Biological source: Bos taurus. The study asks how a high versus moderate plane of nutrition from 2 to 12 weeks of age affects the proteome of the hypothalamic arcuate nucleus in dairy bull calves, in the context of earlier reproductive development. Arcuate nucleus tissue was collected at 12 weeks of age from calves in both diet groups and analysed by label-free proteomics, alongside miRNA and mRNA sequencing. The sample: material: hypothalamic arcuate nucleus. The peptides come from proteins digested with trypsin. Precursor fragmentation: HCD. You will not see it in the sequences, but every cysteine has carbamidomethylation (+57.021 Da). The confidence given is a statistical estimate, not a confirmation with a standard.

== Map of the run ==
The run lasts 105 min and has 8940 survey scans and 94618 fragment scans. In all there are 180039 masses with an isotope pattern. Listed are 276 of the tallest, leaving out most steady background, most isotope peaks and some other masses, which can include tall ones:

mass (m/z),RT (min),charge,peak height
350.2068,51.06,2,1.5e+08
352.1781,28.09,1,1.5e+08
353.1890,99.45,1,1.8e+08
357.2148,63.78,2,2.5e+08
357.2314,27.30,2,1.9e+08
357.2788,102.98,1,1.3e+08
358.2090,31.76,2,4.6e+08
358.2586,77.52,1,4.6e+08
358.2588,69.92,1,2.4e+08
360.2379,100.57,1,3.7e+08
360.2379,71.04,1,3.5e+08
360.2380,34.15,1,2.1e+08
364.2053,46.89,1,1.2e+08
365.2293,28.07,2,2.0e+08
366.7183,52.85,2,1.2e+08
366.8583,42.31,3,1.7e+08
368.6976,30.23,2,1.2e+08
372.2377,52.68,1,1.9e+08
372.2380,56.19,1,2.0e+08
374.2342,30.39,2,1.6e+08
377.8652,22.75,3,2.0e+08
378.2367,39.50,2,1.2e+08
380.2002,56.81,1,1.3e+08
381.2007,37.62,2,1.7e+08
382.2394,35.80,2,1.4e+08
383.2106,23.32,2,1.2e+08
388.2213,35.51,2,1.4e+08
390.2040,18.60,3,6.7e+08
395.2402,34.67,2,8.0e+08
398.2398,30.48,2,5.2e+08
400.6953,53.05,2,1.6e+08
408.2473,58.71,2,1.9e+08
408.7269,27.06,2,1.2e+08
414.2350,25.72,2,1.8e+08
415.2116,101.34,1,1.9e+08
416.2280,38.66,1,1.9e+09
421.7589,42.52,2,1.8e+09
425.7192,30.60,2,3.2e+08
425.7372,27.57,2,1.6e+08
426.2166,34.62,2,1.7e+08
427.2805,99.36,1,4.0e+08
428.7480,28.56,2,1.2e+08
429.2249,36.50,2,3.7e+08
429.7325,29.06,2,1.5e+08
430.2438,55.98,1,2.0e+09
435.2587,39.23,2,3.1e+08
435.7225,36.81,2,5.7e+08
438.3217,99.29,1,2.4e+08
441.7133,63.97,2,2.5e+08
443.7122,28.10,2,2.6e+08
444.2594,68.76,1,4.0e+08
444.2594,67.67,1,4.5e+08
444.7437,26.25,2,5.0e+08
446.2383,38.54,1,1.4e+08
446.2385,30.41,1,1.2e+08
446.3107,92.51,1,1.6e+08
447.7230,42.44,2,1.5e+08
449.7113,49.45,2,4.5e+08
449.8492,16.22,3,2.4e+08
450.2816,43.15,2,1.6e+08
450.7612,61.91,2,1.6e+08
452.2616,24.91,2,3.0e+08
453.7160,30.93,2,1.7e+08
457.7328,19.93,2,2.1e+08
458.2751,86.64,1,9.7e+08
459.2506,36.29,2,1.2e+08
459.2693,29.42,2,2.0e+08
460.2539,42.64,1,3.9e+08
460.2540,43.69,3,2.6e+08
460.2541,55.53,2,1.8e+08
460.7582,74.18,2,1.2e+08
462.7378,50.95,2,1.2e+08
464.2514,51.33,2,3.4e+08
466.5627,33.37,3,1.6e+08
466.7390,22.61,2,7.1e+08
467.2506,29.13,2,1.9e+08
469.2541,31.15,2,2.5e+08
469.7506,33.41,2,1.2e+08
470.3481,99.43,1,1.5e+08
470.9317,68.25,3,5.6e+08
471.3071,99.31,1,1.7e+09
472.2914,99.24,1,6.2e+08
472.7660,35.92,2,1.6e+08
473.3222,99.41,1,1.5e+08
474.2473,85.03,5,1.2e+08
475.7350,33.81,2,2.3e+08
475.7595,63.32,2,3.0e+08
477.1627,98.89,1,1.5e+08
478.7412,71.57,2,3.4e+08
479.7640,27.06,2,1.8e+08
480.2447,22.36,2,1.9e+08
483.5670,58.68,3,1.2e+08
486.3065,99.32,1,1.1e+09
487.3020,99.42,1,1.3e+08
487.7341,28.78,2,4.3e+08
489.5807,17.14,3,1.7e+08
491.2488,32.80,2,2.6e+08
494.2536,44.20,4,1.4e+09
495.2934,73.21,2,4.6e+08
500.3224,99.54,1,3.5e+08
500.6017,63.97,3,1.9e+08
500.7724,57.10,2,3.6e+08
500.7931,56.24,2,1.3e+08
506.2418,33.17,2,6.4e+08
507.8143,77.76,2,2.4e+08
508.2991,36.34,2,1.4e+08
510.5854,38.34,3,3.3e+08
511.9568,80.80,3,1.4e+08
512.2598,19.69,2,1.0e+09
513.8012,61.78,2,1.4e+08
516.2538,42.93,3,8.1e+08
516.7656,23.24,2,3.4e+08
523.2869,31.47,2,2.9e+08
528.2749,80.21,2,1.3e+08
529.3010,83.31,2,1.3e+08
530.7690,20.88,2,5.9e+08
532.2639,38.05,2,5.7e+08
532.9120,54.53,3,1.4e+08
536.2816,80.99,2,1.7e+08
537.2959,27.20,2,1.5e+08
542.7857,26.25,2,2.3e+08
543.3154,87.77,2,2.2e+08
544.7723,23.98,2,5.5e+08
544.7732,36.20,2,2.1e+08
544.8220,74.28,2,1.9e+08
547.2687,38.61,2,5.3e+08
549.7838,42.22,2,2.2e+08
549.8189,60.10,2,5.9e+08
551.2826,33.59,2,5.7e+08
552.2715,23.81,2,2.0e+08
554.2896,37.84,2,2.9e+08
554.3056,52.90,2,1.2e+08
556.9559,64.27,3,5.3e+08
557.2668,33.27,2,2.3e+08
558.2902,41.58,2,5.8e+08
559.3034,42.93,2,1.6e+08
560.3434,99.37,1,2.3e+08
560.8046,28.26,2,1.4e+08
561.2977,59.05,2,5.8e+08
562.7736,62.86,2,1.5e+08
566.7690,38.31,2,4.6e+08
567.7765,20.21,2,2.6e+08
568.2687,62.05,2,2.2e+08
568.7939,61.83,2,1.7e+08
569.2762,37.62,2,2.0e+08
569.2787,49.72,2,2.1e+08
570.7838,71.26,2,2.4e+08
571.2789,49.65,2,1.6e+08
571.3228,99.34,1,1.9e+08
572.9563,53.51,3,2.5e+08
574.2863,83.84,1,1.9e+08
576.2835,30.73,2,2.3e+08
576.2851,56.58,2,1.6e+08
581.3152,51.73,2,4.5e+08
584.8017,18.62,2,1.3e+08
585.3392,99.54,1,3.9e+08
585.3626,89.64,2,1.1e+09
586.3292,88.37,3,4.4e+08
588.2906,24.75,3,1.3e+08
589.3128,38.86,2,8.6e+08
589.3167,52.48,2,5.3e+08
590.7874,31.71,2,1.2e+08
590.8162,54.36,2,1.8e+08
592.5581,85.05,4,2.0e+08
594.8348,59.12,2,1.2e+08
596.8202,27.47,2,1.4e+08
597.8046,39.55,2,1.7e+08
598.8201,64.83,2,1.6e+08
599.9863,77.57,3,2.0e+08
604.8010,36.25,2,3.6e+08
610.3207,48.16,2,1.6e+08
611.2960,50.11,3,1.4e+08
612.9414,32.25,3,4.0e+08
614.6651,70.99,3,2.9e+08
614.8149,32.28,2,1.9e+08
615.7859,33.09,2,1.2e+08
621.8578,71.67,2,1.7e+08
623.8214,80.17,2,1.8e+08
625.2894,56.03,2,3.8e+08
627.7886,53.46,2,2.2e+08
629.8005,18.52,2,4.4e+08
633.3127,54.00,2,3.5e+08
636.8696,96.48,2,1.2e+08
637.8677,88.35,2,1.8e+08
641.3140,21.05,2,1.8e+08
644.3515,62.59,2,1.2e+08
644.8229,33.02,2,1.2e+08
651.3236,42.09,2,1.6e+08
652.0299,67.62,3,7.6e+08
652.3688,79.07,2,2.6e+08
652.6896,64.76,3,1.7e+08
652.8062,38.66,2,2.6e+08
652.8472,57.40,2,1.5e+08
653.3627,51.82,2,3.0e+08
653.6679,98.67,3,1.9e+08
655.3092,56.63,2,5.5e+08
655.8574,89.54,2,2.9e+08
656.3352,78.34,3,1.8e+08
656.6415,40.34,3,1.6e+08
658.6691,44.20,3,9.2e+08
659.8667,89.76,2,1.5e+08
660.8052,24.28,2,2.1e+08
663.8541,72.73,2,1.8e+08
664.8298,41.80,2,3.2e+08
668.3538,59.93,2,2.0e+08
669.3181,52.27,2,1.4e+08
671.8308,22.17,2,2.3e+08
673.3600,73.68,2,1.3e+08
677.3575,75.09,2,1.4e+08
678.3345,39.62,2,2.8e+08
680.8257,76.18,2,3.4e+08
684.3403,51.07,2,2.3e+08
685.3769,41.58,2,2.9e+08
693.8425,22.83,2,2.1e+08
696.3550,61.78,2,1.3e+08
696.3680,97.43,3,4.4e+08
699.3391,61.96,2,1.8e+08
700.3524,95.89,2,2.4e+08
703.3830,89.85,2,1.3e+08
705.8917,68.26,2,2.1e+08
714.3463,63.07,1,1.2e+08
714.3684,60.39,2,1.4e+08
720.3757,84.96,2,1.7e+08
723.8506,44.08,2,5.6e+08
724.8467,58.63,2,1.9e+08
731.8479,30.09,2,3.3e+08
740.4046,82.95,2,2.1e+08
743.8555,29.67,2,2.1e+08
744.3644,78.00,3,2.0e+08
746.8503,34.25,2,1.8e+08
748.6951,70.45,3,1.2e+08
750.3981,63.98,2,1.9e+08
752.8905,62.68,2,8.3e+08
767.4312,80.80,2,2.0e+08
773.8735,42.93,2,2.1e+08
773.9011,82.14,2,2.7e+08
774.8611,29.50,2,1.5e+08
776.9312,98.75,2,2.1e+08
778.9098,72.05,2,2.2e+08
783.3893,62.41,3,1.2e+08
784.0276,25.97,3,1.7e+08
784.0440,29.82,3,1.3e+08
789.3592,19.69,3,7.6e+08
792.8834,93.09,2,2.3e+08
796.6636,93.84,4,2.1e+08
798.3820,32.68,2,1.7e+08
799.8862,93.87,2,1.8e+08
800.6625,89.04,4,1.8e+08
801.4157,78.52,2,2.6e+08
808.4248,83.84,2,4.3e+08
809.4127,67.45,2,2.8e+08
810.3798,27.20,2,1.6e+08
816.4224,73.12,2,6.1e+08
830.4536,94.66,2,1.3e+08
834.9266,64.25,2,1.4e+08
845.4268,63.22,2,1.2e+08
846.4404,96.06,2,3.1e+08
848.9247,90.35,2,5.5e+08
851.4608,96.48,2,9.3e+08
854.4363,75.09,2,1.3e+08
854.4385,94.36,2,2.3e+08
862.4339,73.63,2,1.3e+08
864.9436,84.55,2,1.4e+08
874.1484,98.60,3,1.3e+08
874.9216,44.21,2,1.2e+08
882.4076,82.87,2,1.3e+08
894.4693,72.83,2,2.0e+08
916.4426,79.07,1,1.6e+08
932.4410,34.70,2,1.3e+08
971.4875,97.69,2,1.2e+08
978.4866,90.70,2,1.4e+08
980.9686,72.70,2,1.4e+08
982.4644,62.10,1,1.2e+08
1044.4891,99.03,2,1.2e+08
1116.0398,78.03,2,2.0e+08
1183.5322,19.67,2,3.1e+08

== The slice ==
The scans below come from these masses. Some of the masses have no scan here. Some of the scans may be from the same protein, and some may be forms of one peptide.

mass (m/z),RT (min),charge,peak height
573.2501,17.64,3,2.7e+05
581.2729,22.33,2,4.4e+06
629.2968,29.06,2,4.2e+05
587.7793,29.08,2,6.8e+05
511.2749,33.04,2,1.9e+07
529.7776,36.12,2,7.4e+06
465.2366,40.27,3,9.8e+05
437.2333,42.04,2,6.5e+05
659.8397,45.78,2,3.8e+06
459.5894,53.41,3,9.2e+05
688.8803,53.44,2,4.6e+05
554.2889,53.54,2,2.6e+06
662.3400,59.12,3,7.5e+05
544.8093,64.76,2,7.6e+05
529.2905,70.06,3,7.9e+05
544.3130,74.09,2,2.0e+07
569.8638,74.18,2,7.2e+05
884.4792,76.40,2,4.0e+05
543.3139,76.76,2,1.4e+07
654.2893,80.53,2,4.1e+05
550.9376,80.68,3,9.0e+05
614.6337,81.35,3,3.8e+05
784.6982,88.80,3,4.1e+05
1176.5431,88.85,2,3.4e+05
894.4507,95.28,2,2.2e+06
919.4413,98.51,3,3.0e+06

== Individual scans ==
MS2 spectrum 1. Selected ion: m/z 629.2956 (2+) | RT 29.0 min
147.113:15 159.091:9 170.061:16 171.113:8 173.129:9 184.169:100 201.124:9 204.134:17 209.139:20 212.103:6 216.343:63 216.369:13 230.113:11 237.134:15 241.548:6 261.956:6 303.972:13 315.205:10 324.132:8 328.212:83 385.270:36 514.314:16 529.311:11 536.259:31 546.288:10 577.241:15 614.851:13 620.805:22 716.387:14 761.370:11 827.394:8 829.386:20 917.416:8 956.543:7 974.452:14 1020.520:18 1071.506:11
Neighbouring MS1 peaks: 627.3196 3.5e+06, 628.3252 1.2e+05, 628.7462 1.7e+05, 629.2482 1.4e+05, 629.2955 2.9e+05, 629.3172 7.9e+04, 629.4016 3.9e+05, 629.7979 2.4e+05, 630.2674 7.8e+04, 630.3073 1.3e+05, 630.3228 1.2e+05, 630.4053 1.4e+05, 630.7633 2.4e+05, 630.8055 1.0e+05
Putative IDs:
#1 WPGQQDGSSPAK, 0.99
Ion assignments: [(147.113, "y1+"), (159.091, "Imm-W"), (201.124, "y2-NH3+"), (315.205, "y3+"), (536.259, "y11++"), (546.288, "y6+"), (974.452, "y10+"), (1071.506, "y11+")]

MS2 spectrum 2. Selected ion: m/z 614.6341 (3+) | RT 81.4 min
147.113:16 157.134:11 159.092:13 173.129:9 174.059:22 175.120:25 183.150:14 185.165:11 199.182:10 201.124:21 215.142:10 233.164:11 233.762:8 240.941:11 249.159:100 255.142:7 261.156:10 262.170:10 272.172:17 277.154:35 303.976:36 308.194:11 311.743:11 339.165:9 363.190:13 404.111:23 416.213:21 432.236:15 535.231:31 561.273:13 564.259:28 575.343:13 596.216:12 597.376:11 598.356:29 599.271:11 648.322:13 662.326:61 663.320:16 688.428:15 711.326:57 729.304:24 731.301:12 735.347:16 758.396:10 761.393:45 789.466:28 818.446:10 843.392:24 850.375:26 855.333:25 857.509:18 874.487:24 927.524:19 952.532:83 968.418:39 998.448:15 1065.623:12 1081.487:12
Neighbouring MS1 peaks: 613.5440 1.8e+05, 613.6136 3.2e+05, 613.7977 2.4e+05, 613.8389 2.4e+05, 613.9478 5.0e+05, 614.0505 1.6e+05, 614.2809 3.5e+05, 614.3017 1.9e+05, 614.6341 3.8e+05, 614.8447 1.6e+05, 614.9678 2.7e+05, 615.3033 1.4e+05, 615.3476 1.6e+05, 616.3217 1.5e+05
Putative IDs:
#1 ELHEDCALLVTEAWR, 0.99
Ion assignments: [(159.092, "Imm-W"), (175.120, "y1+"), (215.142, "a2+"), (432.236, "y3+"), (561.273, "y4+"), (662.326, "y5+"), (761.393, "y6+"), (855.333, "b7+"), (874.487, "y7+"), (968.418, "b8+")]
Likely co-fragmented peptide: YLYTLVITDK/2 at m/z 614.85, with y1+ 147.113, b2+ 277.154, y3+ 363.190, y5+ 575.343, y6+ 688.428, y8+ 952.532, y9+ 1065.623

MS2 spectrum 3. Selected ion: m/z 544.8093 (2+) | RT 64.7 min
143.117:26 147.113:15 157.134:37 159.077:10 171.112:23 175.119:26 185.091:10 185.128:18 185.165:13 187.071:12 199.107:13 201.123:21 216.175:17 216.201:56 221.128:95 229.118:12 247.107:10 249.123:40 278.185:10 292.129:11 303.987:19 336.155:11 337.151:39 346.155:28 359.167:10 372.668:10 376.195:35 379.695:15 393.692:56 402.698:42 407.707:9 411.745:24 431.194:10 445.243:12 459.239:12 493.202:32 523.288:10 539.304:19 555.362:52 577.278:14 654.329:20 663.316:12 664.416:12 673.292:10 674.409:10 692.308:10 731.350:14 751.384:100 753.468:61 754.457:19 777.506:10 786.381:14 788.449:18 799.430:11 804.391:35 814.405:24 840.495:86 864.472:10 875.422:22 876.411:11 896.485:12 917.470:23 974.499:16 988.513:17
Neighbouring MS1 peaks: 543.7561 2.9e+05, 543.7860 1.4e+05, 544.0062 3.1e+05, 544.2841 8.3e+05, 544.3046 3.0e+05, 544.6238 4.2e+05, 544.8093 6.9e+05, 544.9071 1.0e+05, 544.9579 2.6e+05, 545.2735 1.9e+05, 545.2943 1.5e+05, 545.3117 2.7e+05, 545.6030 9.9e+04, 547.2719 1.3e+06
Putative IDs:
#1 TFSPTPGLLR, 0.90
Ion assignments: [(175.119, "y1+"), (221.128, "a2+"), (249.123, "b2+"), (278.185, "y5++"), (336.155, "b3+"), (411.745, "y8-H2O++"), (555.362, "y5+"), (753.468, "y7+"), (840.495, "y8+"), (896.485, "b9-H2O+")]

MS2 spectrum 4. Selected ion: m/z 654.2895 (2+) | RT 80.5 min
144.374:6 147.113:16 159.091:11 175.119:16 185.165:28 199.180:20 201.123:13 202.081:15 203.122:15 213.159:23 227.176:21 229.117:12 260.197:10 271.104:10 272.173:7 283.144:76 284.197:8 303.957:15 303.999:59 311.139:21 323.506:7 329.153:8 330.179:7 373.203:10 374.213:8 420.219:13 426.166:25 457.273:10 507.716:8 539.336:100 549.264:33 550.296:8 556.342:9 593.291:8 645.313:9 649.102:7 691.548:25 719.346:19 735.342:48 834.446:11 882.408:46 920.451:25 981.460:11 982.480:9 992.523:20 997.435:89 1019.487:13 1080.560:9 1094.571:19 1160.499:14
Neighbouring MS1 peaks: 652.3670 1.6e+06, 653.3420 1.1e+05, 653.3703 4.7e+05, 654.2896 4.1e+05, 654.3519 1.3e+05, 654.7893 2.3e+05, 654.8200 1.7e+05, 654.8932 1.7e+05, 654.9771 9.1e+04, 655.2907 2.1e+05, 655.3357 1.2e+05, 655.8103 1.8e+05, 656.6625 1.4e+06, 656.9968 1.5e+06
Putative IDs:
#1 FYDFWESSAR, 0.99
Ion assignments: [(159.091, "Imm-W"), (175.119, "y1+"), (283.144, "a2+"), (311.139, "b2+"), (420.219, "y4+"), (426.166, "b3+"), (549.264, "y5+"), (735.342, "y6+"), (882.408, "y7+"), (997.435, "y8+"), (1160.499, "y9+")]

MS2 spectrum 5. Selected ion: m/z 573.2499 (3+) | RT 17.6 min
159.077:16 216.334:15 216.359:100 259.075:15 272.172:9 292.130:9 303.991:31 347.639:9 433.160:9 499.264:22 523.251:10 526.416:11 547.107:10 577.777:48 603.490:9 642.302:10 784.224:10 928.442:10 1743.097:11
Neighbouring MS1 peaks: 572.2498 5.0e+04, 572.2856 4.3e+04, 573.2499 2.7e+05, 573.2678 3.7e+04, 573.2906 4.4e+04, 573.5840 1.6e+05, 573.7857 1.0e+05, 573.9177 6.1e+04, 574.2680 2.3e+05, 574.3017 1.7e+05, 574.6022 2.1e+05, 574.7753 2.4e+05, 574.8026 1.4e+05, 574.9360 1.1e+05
Putative IDs:
#1 SAEM[Oxidation]EPEDSGGIHSQK, 0.90
Ion assignments: [(159.077, "b2+"), (499.264, "y4+"), (577.777, "y11++"), (642.302, "y12++"), (928.442, "y9+")]

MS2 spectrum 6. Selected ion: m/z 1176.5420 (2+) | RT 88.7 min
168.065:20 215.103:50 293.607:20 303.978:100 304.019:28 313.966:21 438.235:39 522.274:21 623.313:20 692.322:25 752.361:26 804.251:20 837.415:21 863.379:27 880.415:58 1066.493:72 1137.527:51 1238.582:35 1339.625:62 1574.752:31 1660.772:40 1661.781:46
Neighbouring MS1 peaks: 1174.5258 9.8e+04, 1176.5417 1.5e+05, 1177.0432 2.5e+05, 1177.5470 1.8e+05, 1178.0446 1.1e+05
Putative IDs:
#1 DVLGSGYSSFTTAWQENAYQK, 0.99
Ion assignments: [(215.103, "b2+"), (438.235, "y3+"), (623.313, "y5+"), (692.322, "b7+"), (752.361, "y6+"), (863.379, "y7-NH3+"), (880.415, "y7+"), (1066.493, "y8+"), (1137.527, "y9+"), (1238.582, "y10+"), (1339.625, "y11+"), (1660.772, "y14+"), (1661.781, "y14+ isotope")]

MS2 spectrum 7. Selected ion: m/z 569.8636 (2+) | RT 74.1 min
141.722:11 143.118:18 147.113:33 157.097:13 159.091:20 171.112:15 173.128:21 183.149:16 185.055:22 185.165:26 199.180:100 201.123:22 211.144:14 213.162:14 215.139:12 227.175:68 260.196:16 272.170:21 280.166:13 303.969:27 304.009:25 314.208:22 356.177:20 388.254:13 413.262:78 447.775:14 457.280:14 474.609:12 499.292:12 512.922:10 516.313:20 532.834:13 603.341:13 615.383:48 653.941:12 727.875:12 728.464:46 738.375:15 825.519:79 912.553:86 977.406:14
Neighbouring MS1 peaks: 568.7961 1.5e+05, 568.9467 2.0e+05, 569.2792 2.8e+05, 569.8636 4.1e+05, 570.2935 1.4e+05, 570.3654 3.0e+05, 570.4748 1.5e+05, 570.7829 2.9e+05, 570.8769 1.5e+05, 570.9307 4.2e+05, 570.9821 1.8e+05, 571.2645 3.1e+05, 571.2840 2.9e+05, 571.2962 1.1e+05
Putative IDs:
#1 LLSPLVQQLK, 0.99
Ion assignments: [(147.113, "y1+"), (173.128, "internal LS-CO"), (183.149, "internal PL-CO"), (185.165, "internal LV-CO"), (199.180, "a2+"), (201.123, "internal LS"), (211.144, "internal PL"), (213.162, "internal LV"), (227.175, "b2+"), (260.196, "y2+"), (314.208, "b3+"), (388.254, "y3+"), (413.262, "y7++"), (447.775, "y8-H2O++"), (499.292, "y4-NH3+"), (516.313, "y4+"), (615.383, "y5+"), (728.464, "y6+"), (825.519, "y7+"), (912.553, "y8+")]

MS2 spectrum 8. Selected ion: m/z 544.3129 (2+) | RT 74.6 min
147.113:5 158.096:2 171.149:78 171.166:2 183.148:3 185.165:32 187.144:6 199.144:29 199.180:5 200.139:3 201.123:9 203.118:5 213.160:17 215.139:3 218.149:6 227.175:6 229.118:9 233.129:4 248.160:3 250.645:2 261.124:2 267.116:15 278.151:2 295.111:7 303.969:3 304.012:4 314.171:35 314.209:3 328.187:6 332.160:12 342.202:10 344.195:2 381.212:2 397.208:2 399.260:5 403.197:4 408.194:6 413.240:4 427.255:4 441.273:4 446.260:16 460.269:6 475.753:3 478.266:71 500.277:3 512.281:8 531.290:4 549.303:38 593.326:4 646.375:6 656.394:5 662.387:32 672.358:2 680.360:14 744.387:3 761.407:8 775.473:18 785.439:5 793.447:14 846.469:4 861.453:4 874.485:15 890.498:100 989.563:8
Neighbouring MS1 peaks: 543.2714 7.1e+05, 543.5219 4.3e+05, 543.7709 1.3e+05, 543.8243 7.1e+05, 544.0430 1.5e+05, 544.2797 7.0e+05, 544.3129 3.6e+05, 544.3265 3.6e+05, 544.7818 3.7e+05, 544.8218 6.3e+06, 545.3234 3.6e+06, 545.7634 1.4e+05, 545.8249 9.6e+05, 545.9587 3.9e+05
Putative IDs:
#1 IAEVLNGLMK, 0.90
Ion assignments: [(147.113, "y1+"), (261.124, "y2-NH3+"), (278.151, "y2+"), (314.171, "b3+"), (413.240, "b4+"), (680.360, "b7-NH3+"), (793.447, "b8-NH3+")]
Likely co-fragmented peptide: VVDLLAPYAK/2 at m/z 544.82, with b2+ 199.144, y2+ 218.149, y3+ 381.212, b4+ 427.255, y4+ 478.266, y5+ 549.303, y6+ 662.387, y7+ 775.473, y8+ 890.498, y9+ 989.563

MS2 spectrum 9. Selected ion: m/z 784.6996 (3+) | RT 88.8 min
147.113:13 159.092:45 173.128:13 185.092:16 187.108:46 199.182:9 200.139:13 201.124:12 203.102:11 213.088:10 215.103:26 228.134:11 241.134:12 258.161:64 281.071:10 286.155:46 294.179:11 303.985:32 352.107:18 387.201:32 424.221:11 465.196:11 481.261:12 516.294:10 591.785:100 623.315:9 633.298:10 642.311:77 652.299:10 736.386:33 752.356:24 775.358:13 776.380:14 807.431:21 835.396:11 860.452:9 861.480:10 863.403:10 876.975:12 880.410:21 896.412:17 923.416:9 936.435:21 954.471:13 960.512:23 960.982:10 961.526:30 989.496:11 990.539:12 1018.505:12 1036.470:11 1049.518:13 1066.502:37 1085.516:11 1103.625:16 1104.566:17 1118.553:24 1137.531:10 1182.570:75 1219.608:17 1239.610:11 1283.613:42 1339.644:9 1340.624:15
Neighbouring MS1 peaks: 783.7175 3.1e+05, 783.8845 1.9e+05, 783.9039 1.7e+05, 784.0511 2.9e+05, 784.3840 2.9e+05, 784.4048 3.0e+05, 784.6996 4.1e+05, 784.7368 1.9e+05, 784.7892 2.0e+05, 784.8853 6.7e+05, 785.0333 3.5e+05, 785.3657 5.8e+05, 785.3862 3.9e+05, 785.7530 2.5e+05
Same neutral mass as scan 6, in a different charge state and at about the same time. The peaks in common include scan 6's b2+, y5+, y6+, y7+, y8+, y9+ and y11+.
Putative IDs:
#1 DVLGSGYSSFTTAWQENAYQK, 0.90
Ion assignments: [(147.113, "y1+"), (159.092, "Imm-W"), (187.108, "a2+"), (215.103, "b2+"), (623.315, "y5+"), (752.356, "y6+"), (880.410, "y7+"), (1066.502, "y8+"), (1137.531, "y9+"), (1339.644, "y11+")]

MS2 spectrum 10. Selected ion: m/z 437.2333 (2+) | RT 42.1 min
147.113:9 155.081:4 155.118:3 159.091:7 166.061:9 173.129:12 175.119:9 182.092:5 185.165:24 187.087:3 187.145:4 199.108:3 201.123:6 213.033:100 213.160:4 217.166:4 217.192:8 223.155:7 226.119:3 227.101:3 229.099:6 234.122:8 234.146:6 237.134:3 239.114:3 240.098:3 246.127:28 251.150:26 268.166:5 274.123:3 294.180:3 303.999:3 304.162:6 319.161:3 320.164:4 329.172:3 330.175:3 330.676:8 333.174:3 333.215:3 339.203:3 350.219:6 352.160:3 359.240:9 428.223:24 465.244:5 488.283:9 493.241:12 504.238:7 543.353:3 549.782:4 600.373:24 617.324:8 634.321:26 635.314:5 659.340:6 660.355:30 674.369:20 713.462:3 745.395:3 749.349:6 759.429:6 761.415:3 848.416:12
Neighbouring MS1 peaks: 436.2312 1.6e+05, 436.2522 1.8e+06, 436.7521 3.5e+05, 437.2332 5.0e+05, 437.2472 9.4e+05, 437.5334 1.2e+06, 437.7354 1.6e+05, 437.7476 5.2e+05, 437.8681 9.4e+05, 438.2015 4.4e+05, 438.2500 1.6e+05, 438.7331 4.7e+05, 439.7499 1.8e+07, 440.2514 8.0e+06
Putative IDs:
#1 QAWEAIR, 0.90
Ion assignments: [(159.091, "Imm-W"), (175.119, "y1+"), (182.092, "b2-H2O+"), (329.172, "y5-NH3++"), (359.240, "y3+"), (428.223, "p-H2O++"), (488.283, "y4+"), (674.369, "y5+"), (745.395, "y6+")]

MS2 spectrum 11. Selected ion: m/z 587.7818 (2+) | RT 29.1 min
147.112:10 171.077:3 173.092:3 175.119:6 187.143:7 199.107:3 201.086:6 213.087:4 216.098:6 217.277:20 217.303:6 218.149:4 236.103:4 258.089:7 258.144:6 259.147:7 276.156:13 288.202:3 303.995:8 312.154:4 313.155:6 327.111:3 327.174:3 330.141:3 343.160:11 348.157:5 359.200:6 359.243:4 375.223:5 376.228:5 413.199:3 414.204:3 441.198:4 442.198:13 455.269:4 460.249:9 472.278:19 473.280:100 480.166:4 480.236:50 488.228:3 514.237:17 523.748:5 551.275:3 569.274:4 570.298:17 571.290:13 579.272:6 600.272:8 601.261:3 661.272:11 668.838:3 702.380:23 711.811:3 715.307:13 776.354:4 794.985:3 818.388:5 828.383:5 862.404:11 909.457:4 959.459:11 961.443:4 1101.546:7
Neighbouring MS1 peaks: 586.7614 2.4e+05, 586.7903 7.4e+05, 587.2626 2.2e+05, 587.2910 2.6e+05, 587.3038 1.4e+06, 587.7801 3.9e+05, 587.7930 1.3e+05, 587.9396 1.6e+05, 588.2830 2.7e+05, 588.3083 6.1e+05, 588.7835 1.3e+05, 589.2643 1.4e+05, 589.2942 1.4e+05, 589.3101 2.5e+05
Putative IDs:
#1 AGSPCLETPSR, 0.99
Ion assignments: [(175.119, "y1+"), (216.098, "b3+"), (313.155, "b4+"), (359.200, "y3+"), (460.249, "y4+"), (480.236, "y8++"), (523.748, "y9++"), (571.290, "y5-H2O+"), (579.272, "p-NH3++"), (601.261, "internal PCLET"), (702.380, "y6+"), (715.307, "b7+"), (862.404, "y7+"), (959.459, "y8+")]

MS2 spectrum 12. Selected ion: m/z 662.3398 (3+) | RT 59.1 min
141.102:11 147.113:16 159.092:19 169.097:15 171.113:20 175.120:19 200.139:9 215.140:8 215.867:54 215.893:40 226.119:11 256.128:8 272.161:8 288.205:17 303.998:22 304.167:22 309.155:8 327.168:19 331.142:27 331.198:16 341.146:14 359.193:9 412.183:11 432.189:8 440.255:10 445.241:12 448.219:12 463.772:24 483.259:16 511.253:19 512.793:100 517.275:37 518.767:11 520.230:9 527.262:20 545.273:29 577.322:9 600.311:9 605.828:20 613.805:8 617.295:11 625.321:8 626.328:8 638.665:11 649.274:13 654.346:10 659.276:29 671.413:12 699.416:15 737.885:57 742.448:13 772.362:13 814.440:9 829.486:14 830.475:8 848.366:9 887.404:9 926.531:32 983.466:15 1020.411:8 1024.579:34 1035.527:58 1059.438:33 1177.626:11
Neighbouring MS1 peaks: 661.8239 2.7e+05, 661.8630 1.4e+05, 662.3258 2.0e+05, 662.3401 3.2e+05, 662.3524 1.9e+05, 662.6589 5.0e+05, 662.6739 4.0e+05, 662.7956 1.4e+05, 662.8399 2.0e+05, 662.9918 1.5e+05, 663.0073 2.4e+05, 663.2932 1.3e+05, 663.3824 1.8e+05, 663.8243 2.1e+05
Putative IDs:
#1 APQDVPASAIPAHLEPTDR, 0.90
Ion assignments: [(141.102, "a2+"), (169.097, "b2+"), (175.120, "y1+"), (412.183, "b4+"), (483.259, "a5+"), (511.253, "b5+"), (617.295, "y5+"), (638.665, "y18+++"), (737.885, "y14++"), (1035.527, "y9+")]

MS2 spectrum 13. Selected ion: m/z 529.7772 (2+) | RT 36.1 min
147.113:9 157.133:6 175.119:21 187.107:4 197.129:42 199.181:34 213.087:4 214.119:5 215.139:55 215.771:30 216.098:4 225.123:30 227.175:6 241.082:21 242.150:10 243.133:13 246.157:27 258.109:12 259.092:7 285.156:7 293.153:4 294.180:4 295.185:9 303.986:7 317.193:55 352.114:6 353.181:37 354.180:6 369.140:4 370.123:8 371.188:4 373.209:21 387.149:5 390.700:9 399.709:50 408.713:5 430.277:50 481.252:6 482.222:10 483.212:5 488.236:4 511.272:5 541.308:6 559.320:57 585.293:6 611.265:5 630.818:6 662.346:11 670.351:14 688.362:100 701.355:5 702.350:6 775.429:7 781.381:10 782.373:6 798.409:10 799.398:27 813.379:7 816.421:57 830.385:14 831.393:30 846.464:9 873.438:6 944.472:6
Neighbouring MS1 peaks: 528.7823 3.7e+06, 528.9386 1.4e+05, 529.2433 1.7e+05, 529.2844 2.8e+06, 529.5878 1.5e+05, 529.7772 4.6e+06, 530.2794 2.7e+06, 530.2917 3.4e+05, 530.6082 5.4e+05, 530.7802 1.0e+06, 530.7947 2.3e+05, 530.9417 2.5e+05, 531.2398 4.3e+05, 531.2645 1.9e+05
Putative IDs:
#1 ELQEELAAR, 0.99
Ion assignments: [(175.119, "y1+"), (215.139, "a2+"), (225.123, "b2-H2O+"), (241.082, "internal EE-H2O"), (242.150, "internal LQ"), (243.133, "b2+"), (246.157, "y2+"), (258.109, "internal QE"), (259.092, "internal EE"), (317.193, "y3+"), (353.181, "b3-H2O+"), (369.140, "internal QEE-H2O"), (371.188, "b3+"), (387.149, "internal QEE"), (399.709, "y7-H2O++"), (408.713, "y7++"), (430.277, "y4+"), (482.222, "b4-H2O+"), (483.212, "b4-NH3+"), (541.308, "y5-H2O+"), (559.320, "y5+"), (611.265, "b5-H2O+"), (670.351, "y6-H2O+"), (688.362, "y6+"), (798.409, "y7-H2O+"), (799.398, "y7-NH3+"), (816.421, "y7+")]

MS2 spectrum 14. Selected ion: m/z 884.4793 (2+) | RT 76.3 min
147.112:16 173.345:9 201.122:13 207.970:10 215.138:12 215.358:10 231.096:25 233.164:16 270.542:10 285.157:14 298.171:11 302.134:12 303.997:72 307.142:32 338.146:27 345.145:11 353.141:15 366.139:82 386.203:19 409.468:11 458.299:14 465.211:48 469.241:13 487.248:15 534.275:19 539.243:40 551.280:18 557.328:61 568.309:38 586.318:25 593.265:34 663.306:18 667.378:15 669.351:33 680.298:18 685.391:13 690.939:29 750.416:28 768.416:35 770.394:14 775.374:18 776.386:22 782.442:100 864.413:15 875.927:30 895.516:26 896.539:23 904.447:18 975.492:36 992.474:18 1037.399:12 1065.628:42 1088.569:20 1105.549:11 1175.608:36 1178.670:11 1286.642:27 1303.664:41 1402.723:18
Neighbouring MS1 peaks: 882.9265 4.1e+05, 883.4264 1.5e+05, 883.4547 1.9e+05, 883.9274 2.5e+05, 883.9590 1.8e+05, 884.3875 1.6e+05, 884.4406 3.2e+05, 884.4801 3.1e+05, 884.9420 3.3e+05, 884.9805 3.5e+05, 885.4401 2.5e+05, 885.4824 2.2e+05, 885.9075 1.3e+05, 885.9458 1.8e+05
Putative IDs:
#1 TEASGGSLGLLPQPALEK, 0.90
Ion assignments: [(147.112, "y1+"), (231.096, "b2+"), (302.134, "b3+"), (557.328, "y5+"), (667.378, "y6-H2O+"), (685.391, "y6+"), (782.442, "y7+"), (895.516, "y8+"), (1065.628, "y10+")]

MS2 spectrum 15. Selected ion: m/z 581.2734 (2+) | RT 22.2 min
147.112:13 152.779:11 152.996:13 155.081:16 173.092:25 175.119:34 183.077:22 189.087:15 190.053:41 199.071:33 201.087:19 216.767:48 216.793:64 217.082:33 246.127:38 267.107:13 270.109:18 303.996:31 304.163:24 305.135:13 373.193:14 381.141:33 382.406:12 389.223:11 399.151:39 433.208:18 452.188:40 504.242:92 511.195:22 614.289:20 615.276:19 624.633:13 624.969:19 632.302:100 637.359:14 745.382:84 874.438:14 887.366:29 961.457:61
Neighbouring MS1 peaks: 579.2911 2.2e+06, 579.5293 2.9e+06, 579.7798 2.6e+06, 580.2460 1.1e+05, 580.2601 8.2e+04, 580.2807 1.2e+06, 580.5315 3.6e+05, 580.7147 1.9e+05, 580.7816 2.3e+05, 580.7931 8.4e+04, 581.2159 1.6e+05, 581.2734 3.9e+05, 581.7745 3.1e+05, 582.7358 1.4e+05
Putative IDs:
#1 EASELQAEER, 0.99
Ion assignments: [(173.092, "a2+"), (175.119, "y1+"), (183.077, "b2-H2O+"), (189.087, "internal SE-CO"), (199.071, "internal SE-H2O"), (201.087, "b2+"), (217.082, "internal SE"), (270.109, "b3-H2O+"), (304.163, "y2+"), (373.193, "y6++"), (399.151, "b4-H2O+"), (433.208, "y3+"), (504.242, "y4+"), (614.289, "y5-H2O+"), (615.276, "y5-NH3+"), (632.302, "y5+"), (745.382, "y6+"), (874.438, "y7+"), (961.457, "y8+")]

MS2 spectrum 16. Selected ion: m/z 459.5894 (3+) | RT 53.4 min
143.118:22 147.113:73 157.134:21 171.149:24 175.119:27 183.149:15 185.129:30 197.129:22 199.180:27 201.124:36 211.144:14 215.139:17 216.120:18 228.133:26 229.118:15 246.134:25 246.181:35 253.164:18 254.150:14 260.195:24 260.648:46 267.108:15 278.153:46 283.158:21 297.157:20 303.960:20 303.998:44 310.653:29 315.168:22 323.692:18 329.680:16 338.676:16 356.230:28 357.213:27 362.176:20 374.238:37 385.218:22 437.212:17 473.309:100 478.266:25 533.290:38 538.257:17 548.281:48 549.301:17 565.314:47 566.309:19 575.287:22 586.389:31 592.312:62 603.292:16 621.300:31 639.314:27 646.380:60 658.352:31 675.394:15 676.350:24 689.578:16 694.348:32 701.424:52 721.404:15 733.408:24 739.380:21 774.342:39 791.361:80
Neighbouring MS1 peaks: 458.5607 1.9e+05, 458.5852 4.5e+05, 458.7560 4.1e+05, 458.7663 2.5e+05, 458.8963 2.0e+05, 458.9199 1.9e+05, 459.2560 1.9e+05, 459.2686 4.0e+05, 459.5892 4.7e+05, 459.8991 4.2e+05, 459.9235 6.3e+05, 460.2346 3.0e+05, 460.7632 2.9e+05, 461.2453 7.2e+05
Putative IDs:
#1 LRDYQDLVQVK, 0.99
Ion assignments: [(147.113, "y1+"), (246.181, "y2+"), (253.164, "b2-NH3+"), (338.676, "b5++"), (356.230, "y3-H2O+"), (357.213, "y3-NH3+"), (374.238, "y3+"), (385.218, "b3+"), (473.309, "y4+"), (548.281, "b4+"), (586.389, "y5+"), (676.350, "b5+"), (701.424, "y6+"), (774.342, "b6-NH3+"), (791.361, "b6+")]

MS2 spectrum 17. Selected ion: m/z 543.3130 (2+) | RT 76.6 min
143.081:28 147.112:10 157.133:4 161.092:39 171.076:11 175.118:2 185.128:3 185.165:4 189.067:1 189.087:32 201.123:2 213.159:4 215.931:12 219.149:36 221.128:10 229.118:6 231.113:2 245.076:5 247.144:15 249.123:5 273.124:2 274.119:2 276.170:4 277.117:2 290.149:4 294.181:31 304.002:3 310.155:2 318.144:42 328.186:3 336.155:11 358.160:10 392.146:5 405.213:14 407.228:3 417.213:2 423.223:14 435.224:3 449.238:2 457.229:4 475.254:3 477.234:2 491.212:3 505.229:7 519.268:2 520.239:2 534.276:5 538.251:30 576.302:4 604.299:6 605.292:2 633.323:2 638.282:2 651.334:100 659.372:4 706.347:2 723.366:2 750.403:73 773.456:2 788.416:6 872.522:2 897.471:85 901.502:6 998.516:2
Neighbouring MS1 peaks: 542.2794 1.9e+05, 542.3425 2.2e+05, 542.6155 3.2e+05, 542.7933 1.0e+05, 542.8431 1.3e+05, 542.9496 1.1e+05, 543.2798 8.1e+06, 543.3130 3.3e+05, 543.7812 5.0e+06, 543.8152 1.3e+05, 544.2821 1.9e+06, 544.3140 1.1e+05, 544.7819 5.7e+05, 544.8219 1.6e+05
Putative IDs:
#1 ALLEEELLR, 0.90
Ion assignments: [(157.133, "a2+"), (175.118, "y1+"), (185.128, "b2+"), (659.372, "y5+"), (788.416, "y6+"), (901.502, "y7+")]
Likely co-fragmented peptide: STFVLDEFK/2 at m/z 543.28, with y1+ 147.112, b2+ 189.087, y2+ 294.181, b3+ 336.155, y3+ 423.223, b4+ 435.224, y4+ 538.251, y5+ 651.334, y6+ 750.403, y7+ 897.471, y8+ 998.516

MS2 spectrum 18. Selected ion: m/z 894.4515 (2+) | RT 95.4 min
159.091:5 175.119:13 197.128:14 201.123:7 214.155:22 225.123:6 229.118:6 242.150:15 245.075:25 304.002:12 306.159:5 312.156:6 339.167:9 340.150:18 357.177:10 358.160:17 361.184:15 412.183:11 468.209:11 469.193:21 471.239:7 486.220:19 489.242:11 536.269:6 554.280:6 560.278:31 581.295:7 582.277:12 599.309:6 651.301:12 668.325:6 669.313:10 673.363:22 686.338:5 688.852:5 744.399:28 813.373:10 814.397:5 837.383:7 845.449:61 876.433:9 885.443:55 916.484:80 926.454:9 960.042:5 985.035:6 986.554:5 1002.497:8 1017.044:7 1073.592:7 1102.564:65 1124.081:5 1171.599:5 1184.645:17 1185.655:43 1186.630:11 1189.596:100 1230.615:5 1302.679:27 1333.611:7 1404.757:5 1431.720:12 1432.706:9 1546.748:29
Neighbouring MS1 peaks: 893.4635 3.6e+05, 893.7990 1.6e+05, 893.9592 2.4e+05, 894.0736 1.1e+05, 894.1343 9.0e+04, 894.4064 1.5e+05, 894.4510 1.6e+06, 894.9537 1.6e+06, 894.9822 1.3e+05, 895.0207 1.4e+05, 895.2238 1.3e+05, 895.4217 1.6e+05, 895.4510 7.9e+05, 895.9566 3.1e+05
Putative IDs:
#1 QLDELSWATALAQGER, 0.99
Ion assignments: [(159.091, "Imm-W"), (175.119, "y1+"), (201.123, "internal LS"), (214.155, "a2+"), (225.123, "b2-NH3+"), (229.118, "internal LD"), (242.150, "b2+"), (245.075, "internal DE"), (339.167, "b3-H2O+"), (340.150, "b3-NH3+"), (357.177, "b3+"), (358.160, "internal LDE"), (361.184, "y3+"), (468.209, "b4-H2O+"), (469.193, "b4-NH3+"), (486.220, "b4+"), (489.242, "y4+"), (560.278, "y5+"), (581.295, "b5-H2O+"), (582.277, "b5-NH3+"), (599.309, "b5+"), (668.325, "b6-H2O+"), (669.313, "b6-NH3+"), (673.363, "y6+"), (686.338, "b6+"), (744.399, "y7+"), (845.449, "y8+"), (885.443, "p-H2O++"), (916.484, "y9+"), (1102.564, "y10+"), (1189.596, "y11+"), (1302.679, "y12+"), (1431.720, "y13+"), (1546.748, "y14+")]

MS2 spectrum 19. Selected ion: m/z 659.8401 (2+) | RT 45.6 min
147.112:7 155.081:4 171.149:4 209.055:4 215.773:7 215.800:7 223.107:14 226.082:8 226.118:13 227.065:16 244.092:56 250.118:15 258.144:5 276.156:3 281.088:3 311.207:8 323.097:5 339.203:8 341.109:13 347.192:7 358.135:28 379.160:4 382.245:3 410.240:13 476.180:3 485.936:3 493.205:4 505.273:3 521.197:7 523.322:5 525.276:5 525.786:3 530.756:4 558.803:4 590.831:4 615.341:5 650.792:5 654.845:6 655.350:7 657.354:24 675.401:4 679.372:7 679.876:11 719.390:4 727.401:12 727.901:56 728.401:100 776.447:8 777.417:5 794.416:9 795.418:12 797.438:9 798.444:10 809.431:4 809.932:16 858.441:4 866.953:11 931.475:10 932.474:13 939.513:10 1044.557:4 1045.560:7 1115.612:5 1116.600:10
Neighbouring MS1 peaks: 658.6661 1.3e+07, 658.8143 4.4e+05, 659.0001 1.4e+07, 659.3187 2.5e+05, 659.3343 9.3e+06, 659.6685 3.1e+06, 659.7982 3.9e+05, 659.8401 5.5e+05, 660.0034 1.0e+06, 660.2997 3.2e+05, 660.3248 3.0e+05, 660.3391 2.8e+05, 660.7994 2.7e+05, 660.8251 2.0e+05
Putative IDs:
#1 SYQYTTSVLQK via the M+1 peak, 0.55
#2 something else, 0.45
Ion assignments: [(147.112, "y1+"), (223.107, "a2+"), (258.144, "y2-NH3+"), (379.160, "b3+"), (675.401, "y6+"), (776.447, "y7+"), (939.513, "y8+")]

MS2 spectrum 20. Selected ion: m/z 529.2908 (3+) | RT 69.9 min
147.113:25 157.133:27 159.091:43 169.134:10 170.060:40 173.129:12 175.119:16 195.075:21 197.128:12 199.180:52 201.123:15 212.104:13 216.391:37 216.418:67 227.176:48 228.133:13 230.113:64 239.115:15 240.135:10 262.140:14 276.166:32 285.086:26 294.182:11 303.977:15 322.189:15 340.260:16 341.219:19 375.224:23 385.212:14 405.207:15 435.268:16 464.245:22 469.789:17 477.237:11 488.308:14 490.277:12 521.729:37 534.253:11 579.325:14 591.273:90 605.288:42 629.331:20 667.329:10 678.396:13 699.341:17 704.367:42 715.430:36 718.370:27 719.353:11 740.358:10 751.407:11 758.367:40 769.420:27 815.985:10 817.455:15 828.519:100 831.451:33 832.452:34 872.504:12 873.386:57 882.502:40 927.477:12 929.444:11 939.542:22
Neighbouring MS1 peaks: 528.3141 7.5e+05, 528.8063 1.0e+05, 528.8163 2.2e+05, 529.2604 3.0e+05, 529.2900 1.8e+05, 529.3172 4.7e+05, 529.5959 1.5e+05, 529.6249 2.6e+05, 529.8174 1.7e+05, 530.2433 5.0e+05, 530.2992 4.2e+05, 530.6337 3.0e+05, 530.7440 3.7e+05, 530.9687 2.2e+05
Putative IDs:
#1 ELRELQLLGEETR, 0.99
Ion assignments: [(175.119, "y1+"), (276.166, "y2+"), (385.212, "b6++"), (405.207, "y3+"), (464.245, "y8-H2O++"), (534.253, "y4+"), (591.273, "y5+"), (704.367, "y6+"), (751.407, "b6-H2O+"), (769.420, "b6+"), (817.455, "y7+"), (882.502, "b7+"), (927.477, "y8-H2O+")]

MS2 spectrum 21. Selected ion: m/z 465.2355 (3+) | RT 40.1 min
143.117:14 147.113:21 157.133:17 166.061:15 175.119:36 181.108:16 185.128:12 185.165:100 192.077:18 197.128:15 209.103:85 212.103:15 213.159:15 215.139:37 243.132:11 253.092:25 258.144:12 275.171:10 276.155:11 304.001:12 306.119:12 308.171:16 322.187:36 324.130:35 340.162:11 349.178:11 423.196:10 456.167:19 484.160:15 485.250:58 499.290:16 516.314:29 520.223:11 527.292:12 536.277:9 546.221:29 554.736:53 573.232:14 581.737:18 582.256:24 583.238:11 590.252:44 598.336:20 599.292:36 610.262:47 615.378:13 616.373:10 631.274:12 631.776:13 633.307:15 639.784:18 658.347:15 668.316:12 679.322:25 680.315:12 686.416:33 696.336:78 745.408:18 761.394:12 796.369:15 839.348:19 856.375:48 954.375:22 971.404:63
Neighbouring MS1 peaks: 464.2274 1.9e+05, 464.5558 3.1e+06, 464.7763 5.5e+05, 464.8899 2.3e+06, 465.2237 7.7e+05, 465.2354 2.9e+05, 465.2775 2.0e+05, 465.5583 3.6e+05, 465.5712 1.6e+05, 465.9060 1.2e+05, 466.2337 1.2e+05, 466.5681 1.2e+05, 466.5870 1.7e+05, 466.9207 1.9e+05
Putative IDs:
#1 QREIAYLEDEK, 0.90
Ion assignments: [(147.113, "y1+"), (258.144, "y2-H2O+"), (276.155, "y2+"), (520.223, "y4+"), (527.292, "b4+"), (598.336, "b5+"), (633.307, "y5+"), (761.394, "b6+"), (796.369, "y6+")]
Likely co-fragmented peptide: LVAHDCPNYFR/3 at m/z 464.56, with y1+ 175.119, b2+ 213.159, y2+ 322.187, y3+ 485.250, y4+ 599.292, y6+ 856.375, y7+ 971.404

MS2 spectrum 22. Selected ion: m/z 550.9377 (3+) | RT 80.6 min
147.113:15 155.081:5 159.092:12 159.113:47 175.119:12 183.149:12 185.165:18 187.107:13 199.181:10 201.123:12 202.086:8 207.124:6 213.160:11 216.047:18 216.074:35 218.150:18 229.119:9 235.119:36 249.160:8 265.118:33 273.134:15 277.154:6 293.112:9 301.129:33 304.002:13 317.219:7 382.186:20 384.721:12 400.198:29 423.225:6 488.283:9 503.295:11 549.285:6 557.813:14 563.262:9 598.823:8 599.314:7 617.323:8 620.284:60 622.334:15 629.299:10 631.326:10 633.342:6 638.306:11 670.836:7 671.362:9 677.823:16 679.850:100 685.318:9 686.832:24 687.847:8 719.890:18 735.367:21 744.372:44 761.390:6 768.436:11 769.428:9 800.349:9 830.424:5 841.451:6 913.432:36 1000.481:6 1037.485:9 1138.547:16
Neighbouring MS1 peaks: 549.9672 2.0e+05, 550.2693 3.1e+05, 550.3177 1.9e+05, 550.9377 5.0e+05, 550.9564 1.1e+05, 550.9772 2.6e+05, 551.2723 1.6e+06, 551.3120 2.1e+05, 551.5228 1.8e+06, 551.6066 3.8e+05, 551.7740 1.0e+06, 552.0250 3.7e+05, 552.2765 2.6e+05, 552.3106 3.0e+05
Putative IDs:
#1 YEDEVRELEEALR, 0.99
Ion assignments: [(175.119, "y1+"), (265.118, "a2+"), (293.112, "b2+"), (488.283, "y4+"), (557.813, "y9++"), (599.314, "y5-H2O+"), (617.323, "y5+"), (622.334, "y10++"), (670.836, "y11-H2O++"), (679.850, "y11++"), (735.367, "y12-H2O++"), (744.372, "y12++"), (841.451, "y7-H2O+")]

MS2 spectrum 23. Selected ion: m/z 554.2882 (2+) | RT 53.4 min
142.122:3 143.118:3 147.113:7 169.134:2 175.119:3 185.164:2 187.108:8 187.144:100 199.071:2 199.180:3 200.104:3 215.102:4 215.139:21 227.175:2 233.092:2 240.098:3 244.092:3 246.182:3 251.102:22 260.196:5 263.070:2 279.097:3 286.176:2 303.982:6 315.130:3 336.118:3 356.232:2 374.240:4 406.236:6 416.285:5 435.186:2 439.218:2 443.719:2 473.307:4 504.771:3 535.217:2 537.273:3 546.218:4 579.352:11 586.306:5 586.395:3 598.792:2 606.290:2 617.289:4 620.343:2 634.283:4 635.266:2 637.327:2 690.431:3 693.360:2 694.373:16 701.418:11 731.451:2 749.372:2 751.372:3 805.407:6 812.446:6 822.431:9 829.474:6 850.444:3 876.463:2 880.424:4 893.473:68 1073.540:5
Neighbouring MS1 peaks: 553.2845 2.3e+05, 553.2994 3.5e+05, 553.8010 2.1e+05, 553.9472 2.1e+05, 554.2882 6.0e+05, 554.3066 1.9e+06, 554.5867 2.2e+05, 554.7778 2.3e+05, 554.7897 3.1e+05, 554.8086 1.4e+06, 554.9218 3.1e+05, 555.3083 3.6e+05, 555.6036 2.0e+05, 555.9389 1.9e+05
Relative to scan 16, this peptide measures about 269.18 Da lighter. The peaks in common include scan 16's y1+, y2+, y3+, y4+, y5+ and y6+. Shifted by that mass: that scan's b4+ to 279.097 (b2+ here).
Putative IDs:
#1 DYQDLVQVK, 0.99
Ion assignments: [(147.113, "y1+"), (246.182, "y2+"), (251.102, "a2+"), (279.097, "b2+"), (374.240, "y3+"), (406.236, "y7-H2O++"), (473.307, "y4+"), (586.395, "y5+"), (635.266, "b5+"), (701.418, "y6+"), (812.446, "y7-NH3+"), (829.474, "y7+")]
Likely co-fragmented peptide: TIAQDYGVLK/2 at m/z 554.31, with b2+ 215.139, y2+ 260.196, b3+ 286.176, y4+ 416.285, y5+ 579.352, y6+ 694.373, y7+ 822.431, y8+ 893.473

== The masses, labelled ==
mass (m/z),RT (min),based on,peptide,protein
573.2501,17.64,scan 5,SAEM[Oxidation]EPEDSGGIHSQK,KIF5A
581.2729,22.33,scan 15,EASELQAEER,SYNM
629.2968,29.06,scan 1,WPGQQDGSSPAK,WNK2
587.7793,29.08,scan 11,AGSPCLETPSR,WNK2
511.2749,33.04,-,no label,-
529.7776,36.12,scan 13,ELQEELAAR,SYNM
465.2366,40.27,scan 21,QREIAYLEDEK,SYNM
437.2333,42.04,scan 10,QAWEAIR,MRI1
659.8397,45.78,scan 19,SYQYTTSVLQK via the M+1 peak (uncertain),"SYNM, if the peptide is right"
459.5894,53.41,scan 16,LRDYQDLVQVK,SYNM
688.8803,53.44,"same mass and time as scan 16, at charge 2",LRDYQDLVQVK,SYNM
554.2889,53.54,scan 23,DYQDLVQVK,SYNM
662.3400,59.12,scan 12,APQDVPASAIPAHLEPTDR,WNK2
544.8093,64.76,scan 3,TFSPTPGLLR,SYNM
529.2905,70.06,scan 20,ELRELQLLGEETR,SYNM
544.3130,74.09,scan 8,IAEVLNGLMK,KIF5A
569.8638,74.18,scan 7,LLSPLVQQLK,WNK2
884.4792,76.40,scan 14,TEASGGSLGLLPQPALEK,WNK2
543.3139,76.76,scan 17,ALLEEELLR,SYNM
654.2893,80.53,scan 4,FYDFWESSAR,WNK2
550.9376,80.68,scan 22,YEDEVRELEEALR,SYNM
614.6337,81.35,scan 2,ELHEDCALLVTEAWR,SYNM
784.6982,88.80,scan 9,DVLGSGYSSFTTAWQENAYQK,SYNM
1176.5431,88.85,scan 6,DVLGSGYSSFTTAWQENAYQK,SYNM
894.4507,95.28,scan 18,QLDELSWATALAQGER,SYNM
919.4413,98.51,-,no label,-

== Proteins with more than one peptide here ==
- Scans 1, 4, 7, 11, 12 and 14: 6 peptides of non-specific serine/threonine protein kinase (WNK2, E1BNH0). These scans cover residues 254-263, 1557-1574, 1620-1638, 1681-1692, 1800-1810 and 1909-1918 of its 2167 residues.
- Scans 2, 3, 6, 9, 13, 15, 16, 17, 18, 20, 21, 22 and 23: 12 peptides of Synemin (SYNM, E1BIS6). These scans cover residues 147-162, 168-180, 196-204, 259-273, 279-291, 326-334, 337-357, 368-378, 463-483 and 493-502 of its 1624 residues. Scan 19 may belong here too.
- Scans 5 and 8: 2 peptides of Kinesin family member 5A (KIF5A, A0A3Q1MWH8). These scans cover residues 547-556 and 812-827 of its 1039 residues.